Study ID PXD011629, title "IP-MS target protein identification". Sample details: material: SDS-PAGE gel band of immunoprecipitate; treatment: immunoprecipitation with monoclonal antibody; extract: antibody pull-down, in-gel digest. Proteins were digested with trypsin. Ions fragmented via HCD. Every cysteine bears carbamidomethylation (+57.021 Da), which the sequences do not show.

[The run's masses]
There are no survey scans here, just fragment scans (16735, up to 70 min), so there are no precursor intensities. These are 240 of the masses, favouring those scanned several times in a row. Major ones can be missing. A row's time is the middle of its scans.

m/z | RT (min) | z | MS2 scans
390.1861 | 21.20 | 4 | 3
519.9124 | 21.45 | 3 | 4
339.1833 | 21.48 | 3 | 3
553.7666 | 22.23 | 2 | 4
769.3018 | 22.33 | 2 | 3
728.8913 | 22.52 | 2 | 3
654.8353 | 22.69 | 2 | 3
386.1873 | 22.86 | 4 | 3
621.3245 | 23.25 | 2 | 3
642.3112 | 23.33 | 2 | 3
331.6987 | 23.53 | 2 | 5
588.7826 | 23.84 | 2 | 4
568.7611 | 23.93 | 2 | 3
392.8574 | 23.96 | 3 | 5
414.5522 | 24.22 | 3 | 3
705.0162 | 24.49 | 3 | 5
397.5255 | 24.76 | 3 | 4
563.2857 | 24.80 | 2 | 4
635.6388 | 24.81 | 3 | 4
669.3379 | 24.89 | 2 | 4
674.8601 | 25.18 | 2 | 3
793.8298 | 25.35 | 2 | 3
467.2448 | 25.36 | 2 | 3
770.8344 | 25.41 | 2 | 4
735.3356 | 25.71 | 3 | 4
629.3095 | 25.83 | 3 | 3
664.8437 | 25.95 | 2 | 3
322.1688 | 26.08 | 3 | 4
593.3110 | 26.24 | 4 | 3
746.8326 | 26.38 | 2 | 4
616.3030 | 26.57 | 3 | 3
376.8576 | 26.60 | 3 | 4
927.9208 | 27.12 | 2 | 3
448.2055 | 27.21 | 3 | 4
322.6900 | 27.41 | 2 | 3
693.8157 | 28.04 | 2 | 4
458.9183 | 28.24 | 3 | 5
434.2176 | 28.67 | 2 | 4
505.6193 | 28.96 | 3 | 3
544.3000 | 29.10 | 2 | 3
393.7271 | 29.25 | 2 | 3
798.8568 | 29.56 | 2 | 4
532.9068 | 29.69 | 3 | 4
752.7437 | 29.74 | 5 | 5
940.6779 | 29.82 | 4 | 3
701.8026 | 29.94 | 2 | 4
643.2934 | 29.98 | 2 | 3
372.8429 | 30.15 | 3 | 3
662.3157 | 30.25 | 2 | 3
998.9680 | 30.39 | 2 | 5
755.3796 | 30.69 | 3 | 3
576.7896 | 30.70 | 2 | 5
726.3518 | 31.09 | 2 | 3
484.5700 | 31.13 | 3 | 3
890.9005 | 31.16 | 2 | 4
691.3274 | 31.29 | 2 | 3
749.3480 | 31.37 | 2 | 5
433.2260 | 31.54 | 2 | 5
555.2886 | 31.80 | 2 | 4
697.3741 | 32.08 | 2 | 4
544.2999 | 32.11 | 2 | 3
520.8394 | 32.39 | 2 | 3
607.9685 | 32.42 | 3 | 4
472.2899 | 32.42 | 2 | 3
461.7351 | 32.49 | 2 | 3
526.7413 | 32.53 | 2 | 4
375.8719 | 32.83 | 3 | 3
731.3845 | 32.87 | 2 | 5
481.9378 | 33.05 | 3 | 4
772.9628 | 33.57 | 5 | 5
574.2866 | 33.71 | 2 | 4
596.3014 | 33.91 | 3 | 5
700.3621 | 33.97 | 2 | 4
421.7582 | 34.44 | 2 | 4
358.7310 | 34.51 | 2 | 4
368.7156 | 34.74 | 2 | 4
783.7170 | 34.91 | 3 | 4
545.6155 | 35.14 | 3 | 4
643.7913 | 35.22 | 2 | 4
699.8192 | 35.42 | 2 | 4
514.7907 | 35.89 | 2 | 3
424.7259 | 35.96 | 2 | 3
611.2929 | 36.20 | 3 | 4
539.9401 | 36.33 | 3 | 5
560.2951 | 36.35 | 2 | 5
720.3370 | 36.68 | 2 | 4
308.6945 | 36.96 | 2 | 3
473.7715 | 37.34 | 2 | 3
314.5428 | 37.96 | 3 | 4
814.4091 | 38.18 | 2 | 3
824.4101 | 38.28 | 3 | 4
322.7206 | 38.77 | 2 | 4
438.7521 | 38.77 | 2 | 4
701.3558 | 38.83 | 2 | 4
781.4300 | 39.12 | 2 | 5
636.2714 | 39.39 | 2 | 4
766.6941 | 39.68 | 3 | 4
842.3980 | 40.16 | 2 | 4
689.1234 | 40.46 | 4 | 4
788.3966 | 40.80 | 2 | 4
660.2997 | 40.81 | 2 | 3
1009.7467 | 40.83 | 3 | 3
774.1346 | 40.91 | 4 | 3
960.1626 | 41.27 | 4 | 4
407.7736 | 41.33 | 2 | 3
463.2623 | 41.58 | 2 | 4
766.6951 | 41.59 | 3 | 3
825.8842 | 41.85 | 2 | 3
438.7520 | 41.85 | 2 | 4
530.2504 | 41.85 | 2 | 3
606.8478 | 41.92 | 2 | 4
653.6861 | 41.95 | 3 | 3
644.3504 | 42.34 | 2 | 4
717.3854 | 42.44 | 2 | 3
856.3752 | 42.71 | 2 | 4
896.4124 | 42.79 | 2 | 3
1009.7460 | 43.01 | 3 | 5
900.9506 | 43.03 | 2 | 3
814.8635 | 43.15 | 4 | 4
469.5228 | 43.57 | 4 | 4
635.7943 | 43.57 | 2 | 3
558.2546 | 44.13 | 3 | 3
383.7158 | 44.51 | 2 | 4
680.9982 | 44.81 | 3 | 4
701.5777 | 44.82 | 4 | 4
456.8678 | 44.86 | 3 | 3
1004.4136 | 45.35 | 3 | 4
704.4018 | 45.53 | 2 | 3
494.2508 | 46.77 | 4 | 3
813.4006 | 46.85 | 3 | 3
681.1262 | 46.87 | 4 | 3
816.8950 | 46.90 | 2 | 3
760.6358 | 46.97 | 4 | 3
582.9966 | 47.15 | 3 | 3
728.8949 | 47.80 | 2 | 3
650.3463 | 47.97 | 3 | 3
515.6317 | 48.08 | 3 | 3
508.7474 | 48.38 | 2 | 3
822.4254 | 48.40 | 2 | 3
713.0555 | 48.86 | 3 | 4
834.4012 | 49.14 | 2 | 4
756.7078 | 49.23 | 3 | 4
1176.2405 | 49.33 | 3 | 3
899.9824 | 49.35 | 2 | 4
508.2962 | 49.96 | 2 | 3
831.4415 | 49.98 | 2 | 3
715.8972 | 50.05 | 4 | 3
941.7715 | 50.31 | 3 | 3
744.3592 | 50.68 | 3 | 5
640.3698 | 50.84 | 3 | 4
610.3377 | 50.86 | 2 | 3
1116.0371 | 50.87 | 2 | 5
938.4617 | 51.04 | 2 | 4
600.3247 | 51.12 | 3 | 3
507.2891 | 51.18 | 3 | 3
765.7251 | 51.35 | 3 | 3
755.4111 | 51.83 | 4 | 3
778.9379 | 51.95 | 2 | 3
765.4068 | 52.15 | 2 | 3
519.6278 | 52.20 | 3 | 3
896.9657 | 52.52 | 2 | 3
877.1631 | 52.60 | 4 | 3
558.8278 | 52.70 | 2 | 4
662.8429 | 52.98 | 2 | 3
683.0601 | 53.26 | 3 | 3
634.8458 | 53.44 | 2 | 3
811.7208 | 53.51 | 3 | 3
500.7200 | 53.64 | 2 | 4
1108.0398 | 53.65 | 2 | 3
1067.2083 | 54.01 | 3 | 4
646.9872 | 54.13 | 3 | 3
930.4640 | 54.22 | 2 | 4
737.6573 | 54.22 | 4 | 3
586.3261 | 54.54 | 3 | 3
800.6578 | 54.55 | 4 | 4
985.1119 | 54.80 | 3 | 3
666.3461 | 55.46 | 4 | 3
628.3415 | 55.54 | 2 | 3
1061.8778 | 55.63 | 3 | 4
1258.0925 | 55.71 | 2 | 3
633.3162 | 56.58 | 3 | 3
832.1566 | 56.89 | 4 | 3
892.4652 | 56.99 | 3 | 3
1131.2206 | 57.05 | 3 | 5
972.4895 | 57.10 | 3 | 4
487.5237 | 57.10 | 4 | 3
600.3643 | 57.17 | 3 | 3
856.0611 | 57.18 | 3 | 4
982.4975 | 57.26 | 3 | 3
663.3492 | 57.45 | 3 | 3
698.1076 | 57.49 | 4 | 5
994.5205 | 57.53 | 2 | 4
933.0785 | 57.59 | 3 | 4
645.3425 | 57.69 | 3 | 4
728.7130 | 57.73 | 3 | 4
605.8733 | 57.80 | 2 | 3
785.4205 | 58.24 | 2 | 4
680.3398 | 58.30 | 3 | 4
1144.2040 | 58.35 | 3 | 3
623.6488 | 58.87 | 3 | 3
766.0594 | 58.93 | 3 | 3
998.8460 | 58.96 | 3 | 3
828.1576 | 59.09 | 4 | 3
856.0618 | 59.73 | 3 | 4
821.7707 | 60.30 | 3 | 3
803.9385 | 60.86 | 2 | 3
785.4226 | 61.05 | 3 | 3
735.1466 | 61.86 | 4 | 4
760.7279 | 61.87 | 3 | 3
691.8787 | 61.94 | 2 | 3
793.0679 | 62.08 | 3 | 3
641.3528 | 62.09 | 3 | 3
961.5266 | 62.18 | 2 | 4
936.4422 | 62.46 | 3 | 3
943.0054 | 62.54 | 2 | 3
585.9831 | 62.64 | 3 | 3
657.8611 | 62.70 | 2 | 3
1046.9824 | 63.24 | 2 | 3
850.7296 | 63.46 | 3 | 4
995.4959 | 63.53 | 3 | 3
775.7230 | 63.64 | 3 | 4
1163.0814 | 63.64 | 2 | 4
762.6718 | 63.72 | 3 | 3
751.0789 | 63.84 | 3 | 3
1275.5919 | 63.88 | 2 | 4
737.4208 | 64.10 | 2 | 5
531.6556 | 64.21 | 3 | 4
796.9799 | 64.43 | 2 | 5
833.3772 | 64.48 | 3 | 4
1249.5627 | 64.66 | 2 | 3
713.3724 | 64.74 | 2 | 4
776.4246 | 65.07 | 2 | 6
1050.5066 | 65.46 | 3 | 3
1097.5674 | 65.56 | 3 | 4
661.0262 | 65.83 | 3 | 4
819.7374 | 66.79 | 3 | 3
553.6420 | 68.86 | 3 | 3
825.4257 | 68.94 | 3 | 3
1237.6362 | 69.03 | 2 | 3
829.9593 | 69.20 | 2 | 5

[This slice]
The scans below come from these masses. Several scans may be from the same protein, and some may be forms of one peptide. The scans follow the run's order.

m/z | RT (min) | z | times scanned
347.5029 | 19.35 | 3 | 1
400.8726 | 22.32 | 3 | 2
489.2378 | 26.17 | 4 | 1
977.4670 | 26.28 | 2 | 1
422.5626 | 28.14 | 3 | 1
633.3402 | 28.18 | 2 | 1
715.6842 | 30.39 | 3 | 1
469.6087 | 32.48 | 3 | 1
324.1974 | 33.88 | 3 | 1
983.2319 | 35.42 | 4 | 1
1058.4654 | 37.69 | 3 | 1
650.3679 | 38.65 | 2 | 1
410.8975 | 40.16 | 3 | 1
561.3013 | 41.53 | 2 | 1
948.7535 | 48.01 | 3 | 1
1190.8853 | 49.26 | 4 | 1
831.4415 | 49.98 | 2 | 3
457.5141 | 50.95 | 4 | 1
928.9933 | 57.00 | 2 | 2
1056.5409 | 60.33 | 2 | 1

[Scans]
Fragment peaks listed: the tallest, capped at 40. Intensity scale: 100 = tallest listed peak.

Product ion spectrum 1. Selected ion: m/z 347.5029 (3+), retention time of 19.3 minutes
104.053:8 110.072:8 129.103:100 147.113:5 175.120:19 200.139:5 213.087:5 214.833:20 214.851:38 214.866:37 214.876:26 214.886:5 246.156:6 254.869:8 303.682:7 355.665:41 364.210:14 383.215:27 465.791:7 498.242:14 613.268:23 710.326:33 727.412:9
First choice: AKMPDDHAR
Confidence: 99%
Lower-ranked matches: none in contention
From: Tetratricopeptide repeat protein 17 (TTC17, Q96AE7, Homo sapiens)
Fragment annotation: y6^2 = 355.67 | y6 = 710.33 | y3 = 383.22 | y5 = 613.27 | y1 = 175.12 | y4 = 498.24 | immonium M = 104.05 | immonium H = 110.07 | y2 = 246.16 | b2 = 200.14

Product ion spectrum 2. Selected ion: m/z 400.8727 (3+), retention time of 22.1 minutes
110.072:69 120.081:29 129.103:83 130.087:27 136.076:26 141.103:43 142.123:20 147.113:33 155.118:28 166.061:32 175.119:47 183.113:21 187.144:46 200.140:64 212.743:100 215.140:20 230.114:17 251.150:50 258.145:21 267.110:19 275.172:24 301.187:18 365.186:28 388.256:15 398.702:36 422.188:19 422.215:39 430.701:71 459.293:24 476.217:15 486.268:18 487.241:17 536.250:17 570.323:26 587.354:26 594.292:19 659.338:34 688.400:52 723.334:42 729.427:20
First choice: NIIHETQM[+15.9949]AK
Confidence: 99%
Lower-ranked matches: none in contention
From: Tetratricopeptide repeat protein 17 (TTC17, Q96AE7, Homo sapiens)
Fragment annotation: y1-H2O = 129.10 | y7^2 = 430.70 | immonium H = 110.07 | a2 = 200.14 | y6 = 723.33 | y7-CH4SO^2 = 398.70 | y6-CH4SO = 659.34 | y1 = 147.11 | y3 = 365.19 | y1-NH3 = 130.09 | y5 = 594.29 | y7-NH3^2 = 422.19 | y3-CH4SO = 301.19 | y8^2 = 487.24 | y4-NH3 = 476.22

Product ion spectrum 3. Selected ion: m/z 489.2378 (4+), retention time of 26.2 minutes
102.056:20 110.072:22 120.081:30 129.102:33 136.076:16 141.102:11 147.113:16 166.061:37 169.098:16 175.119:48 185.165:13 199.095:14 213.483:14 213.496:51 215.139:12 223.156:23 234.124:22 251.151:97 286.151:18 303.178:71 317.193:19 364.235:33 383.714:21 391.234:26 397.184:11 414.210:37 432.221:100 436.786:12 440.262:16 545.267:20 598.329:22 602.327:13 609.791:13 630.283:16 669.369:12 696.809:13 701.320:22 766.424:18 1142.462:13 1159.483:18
First choice: IHIEENEDRDTGLEQR
Confidence: 99%
Lower-ranked matches: none in contention
From: Tetratricopeptide repeat protein 17 (TTC17, Q96AE7, Homo sapiens)
Fragment annotation: y3 = 432.22 | b2 = 251.15 | y2 = 303.18 | y1 = 175.12 | y3-H2O = 414.21 | b3 = 364.24 | a2 = 223.16 | immonium H = 110.07 | y9^2 = 545.27 | immonium E = 102.06 | y2-NH3 = 286.15 | y5 = 602.33 | b12-NH3^2 = 696.81 | y10^2 = 609.79
Apparently also in the isolation window: LVPASAPPAR (2+), giving y4 = 440.26 | y6 = 598.33 | y7 = 669.37 | y8 = 766.42

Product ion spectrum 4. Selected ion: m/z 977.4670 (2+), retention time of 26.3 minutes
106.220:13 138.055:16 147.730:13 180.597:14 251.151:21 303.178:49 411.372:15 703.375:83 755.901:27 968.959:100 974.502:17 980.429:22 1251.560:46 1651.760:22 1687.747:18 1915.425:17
First choice: IHIEENEDRDTGLEQR
Confidence: 90%
Lower-ranked matches: none in contention
From: Tetratricopeptide repeat protein 17 (TTC17, Q96AE7, Homo sapiens)
Fragment annotation: prec-NH3^2 = 968.96 | y6 = 703.38 | y2 = 303.18 | b10 = 1251.56 | b14 = 1651.76 | b8 = 980.43 | b2 = 251.15 | y8 = 974.50

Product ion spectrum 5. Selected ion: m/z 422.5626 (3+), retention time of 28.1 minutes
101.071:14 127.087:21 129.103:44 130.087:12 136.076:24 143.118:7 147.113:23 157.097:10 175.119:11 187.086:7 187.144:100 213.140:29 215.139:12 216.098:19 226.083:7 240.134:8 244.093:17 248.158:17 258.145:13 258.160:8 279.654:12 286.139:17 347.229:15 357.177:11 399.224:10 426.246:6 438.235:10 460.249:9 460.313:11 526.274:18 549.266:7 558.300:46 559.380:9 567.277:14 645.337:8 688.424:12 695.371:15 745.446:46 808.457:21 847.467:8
First choice: TLNELKEYQK
Confidence: 99%
Lower-ranked matches: none in contention
From: Tetratricopeptide repeat protein 17 (TTC17, Q96AE7, Homo sapiens)
Fragment annotation: a2 = 187.14 | y1-H2O = 129.10 | immonium Y = 136.08 | y1 = 147.11 | y6 = 808.46 | y8^2 = 526.27 | y5 = 695.37 | y4 = 567.28 | immonium Q = 101.07 | y2-NH3 = 258.15 | y1-NH3 = 130.09 | b2 = 215.14 | internal LNE = 357.18 | y3 = 438.24 | y7-H2O^2 = 460.25 | y4-H2O = 549.27

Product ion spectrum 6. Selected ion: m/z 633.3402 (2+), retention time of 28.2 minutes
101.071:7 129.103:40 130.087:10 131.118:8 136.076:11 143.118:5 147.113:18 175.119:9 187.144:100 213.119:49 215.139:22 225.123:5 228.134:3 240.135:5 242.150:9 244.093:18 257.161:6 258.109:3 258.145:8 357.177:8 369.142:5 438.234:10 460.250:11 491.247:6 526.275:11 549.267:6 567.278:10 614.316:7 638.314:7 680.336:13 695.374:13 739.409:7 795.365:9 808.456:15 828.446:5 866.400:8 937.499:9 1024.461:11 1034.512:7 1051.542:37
The same neutral mass as scan 5, at another charge and at about the same time. Recurring here: scan 5's b2, y1, y3, y4, y5, y6 and y8^2.
First choice: TLNELKEYQK
Confidence: 99%
Lower-ranked matches: none in contention
From: Tetratricopeptide repeat protein 17 (TTC17, Q96AE7, Homo sapiens)
Fragment annotation: a2 = 187.14 | y1-H2O = 129.10 | y8 = 1051.54 | b2 = 215.14 | y1 = 147.11 | internal NE = 244.09 | y6 = 808.46 | y5 = 695.37 | y8^2 = 526.28 | y7-H2O^2 = 460.25 | immonium Y = 136.08 | y3 = 438.23 | y4 = 567.28 | y1-NH3 = 130.09 | y7 = 937.50 | internal LNE = 357.18 | y2-NH3 = 258.15 | y8-NH3 = 1034.51 | immonium Q = 101.07 | y2-H2O = 257.16 | y4-H2O = 549.27 | b7 = 828.45 | internal LN = 228.13

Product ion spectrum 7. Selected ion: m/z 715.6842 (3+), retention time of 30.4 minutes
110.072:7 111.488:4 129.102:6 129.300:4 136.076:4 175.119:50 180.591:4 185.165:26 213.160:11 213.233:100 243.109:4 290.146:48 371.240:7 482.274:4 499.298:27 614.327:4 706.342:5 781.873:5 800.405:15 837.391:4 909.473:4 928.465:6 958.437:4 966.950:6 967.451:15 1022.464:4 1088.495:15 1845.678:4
First choice: LVNQQHSLHCQWDQPVR
Confidence: 99%
Lower-ranked matches: none in contention
From: Tetratricopeptide repeat protein 17 (TTC17, Q96AE7, Homo sapiens)
Fragment annotation: y1 = 175.12 | y4 = 499.30 | a2 = 185.17 | y8 = 1088.50 | y6 = 800.41 | b2 = 213.16 | immonium H = 110.07 | y3 = 371.24 | y15^2 = 966.95 | y7 = 928.47 | y12^2 = 781.87 | internal NQ = 243.11 | y5 = 614.33 | y15-NH3^2 = 958.44 | y13-NH3^2 = 837.39 | y4-NH3 = 482.27

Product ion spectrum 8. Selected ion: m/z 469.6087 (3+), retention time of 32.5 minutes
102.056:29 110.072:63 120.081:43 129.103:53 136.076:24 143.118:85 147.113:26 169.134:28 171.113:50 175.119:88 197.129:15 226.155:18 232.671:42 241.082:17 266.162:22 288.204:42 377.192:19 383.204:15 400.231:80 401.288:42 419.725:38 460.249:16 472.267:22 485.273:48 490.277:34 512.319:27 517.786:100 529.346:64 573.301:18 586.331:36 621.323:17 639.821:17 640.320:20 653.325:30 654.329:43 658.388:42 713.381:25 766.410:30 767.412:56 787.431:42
First choice: HKLIQEEQILR
Confidence: 99%
Lower-ranked matches: none in contention
From: Tetratricopeptide repeat protein 17 (TTC17, Q96AE7, Homo sapiens)
Fragment annotation: y1 = 175.12 | y4 = 529.35 | immonium H = 110.07 | y2 = 288.20 | y5 = 658.39 | y6 = 787.43 | y3 = 401.29 | immonium E = 102.06 | y4-NH3 = 512.32 | b2 = 266.16

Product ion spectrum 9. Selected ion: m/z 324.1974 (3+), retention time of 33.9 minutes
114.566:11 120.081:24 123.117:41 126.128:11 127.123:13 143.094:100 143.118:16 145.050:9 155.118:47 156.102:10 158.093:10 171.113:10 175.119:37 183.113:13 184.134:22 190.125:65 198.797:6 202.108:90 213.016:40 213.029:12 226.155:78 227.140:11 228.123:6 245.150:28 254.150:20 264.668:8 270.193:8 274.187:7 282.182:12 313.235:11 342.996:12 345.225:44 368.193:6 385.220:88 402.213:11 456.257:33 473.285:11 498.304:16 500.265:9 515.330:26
First choice: RLDLQGIR
Confidence: 99%
Lower-ranked matches: none in contention
From: Tetratricopeptide repeat protein 17 (TTC17, Q96AE7, Homo sapiens)
Fragment annotation: b3 = 385.22 | y3 = 345.23 | y1 = 175.12 | y4-NH3 = 456.26 | b4 = 498.30 | y4 = 473.29 | y1-NH3 = 158.09 | b2 = 270.19 | b3-NH3 = 368.19

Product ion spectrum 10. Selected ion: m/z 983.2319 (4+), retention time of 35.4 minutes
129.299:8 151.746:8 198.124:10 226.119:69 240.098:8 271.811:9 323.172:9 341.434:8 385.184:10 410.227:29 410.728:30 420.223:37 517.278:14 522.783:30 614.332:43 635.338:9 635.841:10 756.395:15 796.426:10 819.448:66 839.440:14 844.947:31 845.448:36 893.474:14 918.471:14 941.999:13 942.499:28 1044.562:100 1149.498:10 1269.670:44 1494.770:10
First choice: M[+15.9949]TPSGFQQQQQQQQQQQPPPPPQPQPQPPQPQPR via the M+2 peak
Confidence: 85%
Lower-ranked matches: something else (confidence 15%)
From: Myocyte-specific enhancer factor 2A (MEF2A, Q02078, Homo sapiens)
Fragment annotation: y9 = 1044.56 | internal QP = 226.12 | y7 = 819.45 | y11 = 1269.67 | internal PPPPPQ = 614.33 | internal QPPP = 420.22 | y15^2+i = 845.45 | y15^2 = 844.95 | y9^2 = 522.78 | y7^2+i = 410.73 | y7^2 = 410.23 | y17^2+i = 942.50 | internal PPPPQ = 517.28 | y16^2 = 893.47 | y17^2 = 942.00 | internal QP-CO = 198.12 | y14^2 = 796.43 | y11^2+i = 635.84 | y13 = 1494.77 | b10 = 1149.50 | internal QQQ = 385.18 | y11^2 = 635.34 | internal QPP = 323.17

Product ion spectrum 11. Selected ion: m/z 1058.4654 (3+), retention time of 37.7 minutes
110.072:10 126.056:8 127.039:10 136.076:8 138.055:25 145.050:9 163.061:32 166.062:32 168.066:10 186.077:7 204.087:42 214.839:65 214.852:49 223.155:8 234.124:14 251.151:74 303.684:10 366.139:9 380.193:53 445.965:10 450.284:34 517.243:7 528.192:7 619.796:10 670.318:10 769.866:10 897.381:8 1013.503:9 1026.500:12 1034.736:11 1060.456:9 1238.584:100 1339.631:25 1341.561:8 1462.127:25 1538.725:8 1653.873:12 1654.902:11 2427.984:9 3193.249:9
First choice: IHELSSDDYSTEEEAQTPDCSITDFRK
Confidence: 90%
Lower-ranked matches: none in contention
From: Tetratricopeptide repeat protein 17 (TTC17, Q96AE7, Homo sapiens)
Fragment annotation: y10 = 1238.58 | b2 = 251.15 | b3 = 380.19 | y3 = 450.28 | y25^2 = 1462.13 | y11 = 1339.63 | y8 = 1026.50 | y10^2 = 619.80 | immonium H = 110.07 | y11^2 = 670.32 | y13^2 = 769.87 | b9 = 1060.46 | y13 = 1538.73 | a2 = 223.16 | immonium Y = 136.08

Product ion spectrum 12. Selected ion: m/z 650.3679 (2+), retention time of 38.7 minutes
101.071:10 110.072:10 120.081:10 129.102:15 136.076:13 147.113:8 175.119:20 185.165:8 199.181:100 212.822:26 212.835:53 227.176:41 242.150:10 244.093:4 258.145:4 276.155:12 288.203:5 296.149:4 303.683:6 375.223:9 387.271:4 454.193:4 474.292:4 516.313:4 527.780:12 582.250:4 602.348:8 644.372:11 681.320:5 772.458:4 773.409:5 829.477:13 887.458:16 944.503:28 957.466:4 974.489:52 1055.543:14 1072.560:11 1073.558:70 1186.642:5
First choice: LIVSNEQEVLR
Confidence: 99%
Lower-ranked matches: none in contention
From: Ankyrin repeat domain-containing protein 12 (ANKRD12, Q6UB98, Homo sapiens)
Fragment annotation: a2 = 199.18 | y9 = 1073.56 | y8 = 974.49 | b2 = 227.18 | y1 = 175.12 | y7 = 887.46 | y9-H2O = 1055.54 | y5 = 644.37 | immonium Q = 101.07 | y6 = 773.41 | y10 = 1186.64 | y2 = 288.20 | y8-NH3 = 957.47 | internal NE = 244.09 | y4 = 516.31 | y3 = 387.27

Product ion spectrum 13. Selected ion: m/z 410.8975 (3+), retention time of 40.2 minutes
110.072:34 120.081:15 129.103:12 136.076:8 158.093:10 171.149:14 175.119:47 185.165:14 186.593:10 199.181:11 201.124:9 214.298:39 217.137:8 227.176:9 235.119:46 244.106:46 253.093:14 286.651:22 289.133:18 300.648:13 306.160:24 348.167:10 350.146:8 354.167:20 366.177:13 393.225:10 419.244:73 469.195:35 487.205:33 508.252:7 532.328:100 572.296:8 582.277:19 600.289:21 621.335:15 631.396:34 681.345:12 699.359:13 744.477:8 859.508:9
First choice: HPHDLVILMR
Confidence: 99%
Lower-ranked matches: none in contention
From: Tetratricopeptide repeat protein 17 (TTC17, Q96AE7, Homo sapiens)
Fragment annotation: y4 = 532.33 | y3 = 419.24 | y1 = 175.12 | b4^2 = 244.11 | b2 = 235.12 | b4-H2O = 469.20 | y5 = 631.40 | immonium H = 110.07 | b4 = 487.21 | y2 = 306.16 | b5 = 600.29 | b3-H2O = 354.17 | b5-H2O = 582.28 | y2-NH3 = 289.13 | internal HD = 253.09 | b5^2 = 300.65 | internal HDL = 366.18 | b6 = 699.36 | b6-H2O = 681.35 | internal IL-CO = 199.18 | b3^2 = 186.59 | y1-NH3 = 158.09 | internal IL = 227.18 | y7 = 859.51 | internal PHD = 350.15 | y6 = 744.48 | a5 = 572.30

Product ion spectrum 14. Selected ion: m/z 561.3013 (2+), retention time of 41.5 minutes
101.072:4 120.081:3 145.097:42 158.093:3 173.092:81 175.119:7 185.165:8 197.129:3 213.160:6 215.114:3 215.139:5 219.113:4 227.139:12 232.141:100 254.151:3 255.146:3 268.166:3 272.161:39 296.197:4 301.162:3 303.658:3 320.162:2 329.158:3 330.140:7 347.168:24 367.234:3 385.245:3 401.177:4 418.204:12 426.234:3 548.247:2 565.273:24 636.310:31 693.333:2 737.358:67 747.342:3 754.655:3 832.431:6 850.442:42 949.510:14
First choice: ITGKEVFDGR
Confidence: 98%
Lower-ranked matches: none in contention
From: Enolase 4 (eno4, Q08BC6, Danio rerio)
Fragment annotation: y2 = 232.14 | y7 = 850.44 | b3 = 272.16 | y3 = 347.17 | y1 = 175.12 | y3-NH3 = 330.14 | y7-H2O = 832.43 | b2 = 215.14 | y2-NH3 = 215.11 | immonium F = 120.08 | b2-H2O = 197.13 | y3-H2O = 329.16 | y1-NH3 = 158.09 | b3-H2O = 254.15

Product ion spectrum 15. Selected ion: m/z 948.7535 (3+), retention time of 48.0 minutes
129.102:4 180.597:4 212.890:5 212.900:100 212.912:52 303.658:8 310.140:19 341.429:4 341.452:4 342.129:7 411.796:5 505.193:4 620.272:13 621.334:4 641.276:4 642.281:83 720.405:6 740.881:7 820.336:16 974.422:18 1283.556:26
First choice: DISPEDYIDTESPVPPDPEQPDCTK
Confidence: 60%
Lower-ranked matches: something else (confidence 40%)
From: Tetratricopeptide repeat protein 17 (TTC17, Q96AE7, Homo sapiens), if the peptide is right
Fragment annotation: y11^2 = 642.28 | y11 = 1283.56 | internal PPD = 310.14 | y8 = 974.42 | b7 = 820.34 | y5 = 620.27 | internal PED = 342.13 | internal PEDY = 505.19 | y1-H2O = 129.10

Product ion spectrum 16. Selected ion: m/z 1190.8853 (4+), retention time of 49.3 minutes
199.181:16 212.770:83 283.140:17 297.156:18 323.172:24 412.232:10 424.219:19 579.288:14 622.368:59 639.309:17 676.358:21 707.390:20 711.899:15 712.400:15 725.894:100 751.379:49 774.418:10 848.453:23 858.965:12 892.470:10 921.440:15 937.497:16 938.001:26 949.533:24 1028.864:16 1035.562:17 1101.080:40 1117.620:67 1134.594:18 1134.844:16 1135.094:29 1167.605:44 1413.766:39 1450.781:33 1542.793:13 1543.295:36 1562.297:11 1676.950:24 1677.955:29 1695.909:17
First choice: no reliable match

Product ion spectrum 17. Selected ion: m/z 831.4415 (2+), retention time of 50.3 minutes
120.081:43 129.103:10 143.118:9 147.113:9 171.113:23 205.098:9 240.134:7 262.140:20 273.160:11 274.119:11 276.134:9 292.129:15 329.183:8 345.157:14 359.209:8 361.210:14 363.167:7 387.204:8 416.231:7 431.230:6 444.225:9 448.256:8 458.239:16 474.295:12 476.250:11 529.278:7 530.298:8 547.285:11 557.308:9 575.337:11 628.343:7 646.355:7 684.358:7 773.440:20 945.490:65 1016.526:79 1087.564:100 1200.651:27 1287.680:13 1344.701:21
First choice: RISAM[+15.9949]AVAERVSAER
Confidence: 90%
Lower-ranked matches: none in contention
From: RNA helicase (At1g48650_0, A0A317YBU9, Zea mays)
Fragment annotation: y10 = 1087.56 | b9 = 945.49 | b11 = 1200.65 | b12 = 1287.68 | y4-H2O = 444.23

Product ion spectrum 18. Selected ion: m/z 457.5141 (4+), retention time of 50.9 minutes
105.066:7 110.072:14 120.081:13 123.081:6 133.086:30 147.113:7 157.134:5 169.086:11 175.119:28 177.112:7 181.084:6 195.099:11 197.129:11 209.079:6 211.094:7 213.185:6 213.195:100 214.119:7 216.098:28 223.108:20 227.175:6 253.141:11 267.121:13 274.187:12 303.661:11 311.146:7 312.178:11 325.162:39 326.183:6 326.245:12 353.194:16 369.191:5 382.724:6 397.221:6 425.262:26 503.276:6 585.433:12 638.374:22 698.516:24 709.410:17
First choice: HNKDIALVNLANVLHR
Confidence: 90%
Lower-ranked matches: none in contention
From: Tetratricopeptide repeat protein 17 (TTC17, Q96AE7, Homo sapiens)
Fragment annotation: y1 = 175.12 | y3 = 425.26 | y5 = 638.37 | y6 = 709.41 | immonium H = 110.07 | y2 = 312.18 | b9^2 = 503.28

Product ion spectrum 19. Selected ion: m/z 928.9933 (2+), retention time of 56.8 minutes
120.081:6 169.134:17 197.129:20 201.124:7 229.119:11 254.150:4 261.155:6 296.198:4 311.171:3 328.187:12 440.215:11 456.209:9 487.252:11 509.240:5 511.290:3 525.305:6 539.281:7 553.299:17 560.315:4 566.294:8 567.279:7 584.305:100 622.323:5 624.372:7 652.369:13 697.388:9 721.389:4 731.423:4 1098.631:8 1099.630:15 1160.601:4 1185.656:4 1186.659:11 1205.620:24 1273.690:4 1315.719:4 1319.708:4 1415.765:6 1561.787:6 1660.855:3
First choice: VPVGGELPTYFLPPENK
Confidence: 99%
Lower-ranked matches: none in contention
From: Tetratricopeptide repeat protein 17 (TTC17, Q96AE7, Homo sapiens)
Fragment annotation: y5 = 584.31 | y10 = 1205.62 | b2 = 197.13 | internal PVGGEL = 553.30 | a2 = 169.13 | b7 = 652.37 | internal PVGGE = 440.22 | y4 = 487.25 | y6 = 697.39 | y5-H2O = 566.29 | b6 = 539.28 | y5-NH3 = 567.28 | a7 = 624.37 | y2 = 261.16 | immonium F = 120.08 | y14 = 1561.79 | internal PTYF = 509.24 | internal PTYFL = 622.32 | b11 = 1160.60 | b3 = 296.20 | b12 = 1273.69 | internal PVG = 254.15 | a6 = 511.29 | internal PVGG = 311.17 | y15 = 1660.86

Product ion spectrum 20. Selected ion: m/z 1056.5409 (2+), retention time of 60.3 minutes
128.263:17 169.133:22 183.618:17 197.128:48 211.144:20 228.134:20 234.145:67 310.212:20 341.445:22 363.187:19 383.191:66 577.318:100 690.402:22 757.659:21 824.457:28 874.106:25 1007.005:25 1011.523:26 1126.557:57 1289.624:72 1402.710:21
First choice: VPLGDLDLYDGTYITLESK
Confidence: 99%
Lower-ranked matches: none in contention
From: Tetratricopeptide repeat protein 17 (TTC17, Q96AE7, Homo sapiens)
Fragment annotation: y5 = 577.32 | y11 = 1289.62 | y2 = 234.15 | internal PLGD = 383.19 | y10 = 1126.56 | b2 = 197.13 | y18^2 = 1007.01 | y6 = 690.40 | a2 = 169.13 | y12 = 1402.71 | b3 = 310.21 | internal PL = 211.14 | y3 = 363.19

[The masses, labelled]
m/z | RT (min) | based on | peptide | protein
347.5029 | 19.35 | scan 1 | AKMPDDHAR | TTC17
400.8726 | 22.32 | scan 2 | NIIHETQM[+15.9949]AK | TTC17
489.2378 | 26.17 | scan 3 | IHIEENEDRDTGLEQR | TTC17
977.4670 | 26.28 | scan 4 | IHIEENEDRDTGLEQR | TTC17
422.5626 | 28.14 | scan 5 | TLNELKEYQK | TTC17
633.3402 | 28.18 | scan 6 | TLNELKEYQK | TTC17
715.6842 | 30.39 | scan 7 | LVNQQHSLHCQWDQPVR | TTC17
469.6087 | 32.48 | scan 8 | HKLIQEEQILR | TTC17
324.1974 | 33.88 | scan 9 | RLDLQGIR | TTC17
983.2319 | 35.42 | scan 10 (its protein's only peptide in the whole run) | M[+15.9949]TPSGFQQQQQQQQQQQPPPPPQPQPQPPQPQPR via the M+2 peak | MEF2A (rests on one peptide)
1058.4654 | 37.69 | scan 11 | IHELSSDDYSTEEEAQTPDCSITDFRK | TTC17
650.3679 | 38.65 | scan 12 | LIVSNEQEVLR | ANKRD12
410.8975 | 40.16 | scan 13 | HPHDLVILMR | TTC17
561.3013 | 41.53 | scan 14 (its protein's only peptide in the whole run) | ITGKEVFDGR | eno4 (rests on one peptide)
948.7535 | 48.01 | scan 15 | DISPEDYIDTESPVPPDPEQPDCTK (uncertain) | TTC17, if the peptide is right
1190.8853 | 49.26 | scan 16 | unlabelled | -
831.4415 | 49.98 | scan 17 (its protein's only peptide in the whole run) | RISAM[+15.9949]AVAERVSAER | RNA helicase (A0A317YBU9) (rests on one peptide)
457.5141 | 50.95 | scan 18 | HNKDIALVNLANVLHR | TTC17
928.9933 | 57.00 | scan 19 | VPVGGELPTYFLPPENK | TTC17
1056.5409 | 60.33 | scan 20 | VPLGDLDLYDGTYITLESK | TTC17

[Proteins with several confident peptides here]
- Scans 1, 2, 3, 4, 5, 6, 7, 8, 9, 11, 13, 18, 19 and 20: 12 peptides of Tetratricopeptide repeat protein 17 (TTC17, Q96AE7, Homo sapiens). These scans cover residues 62-71, 91-106, 119-137, 259-274, 358-367, 382-402, 414-430, 513-529, 533-559, 578-586 and 801-808 of its 1141 residues. Scan 15 may belong here too.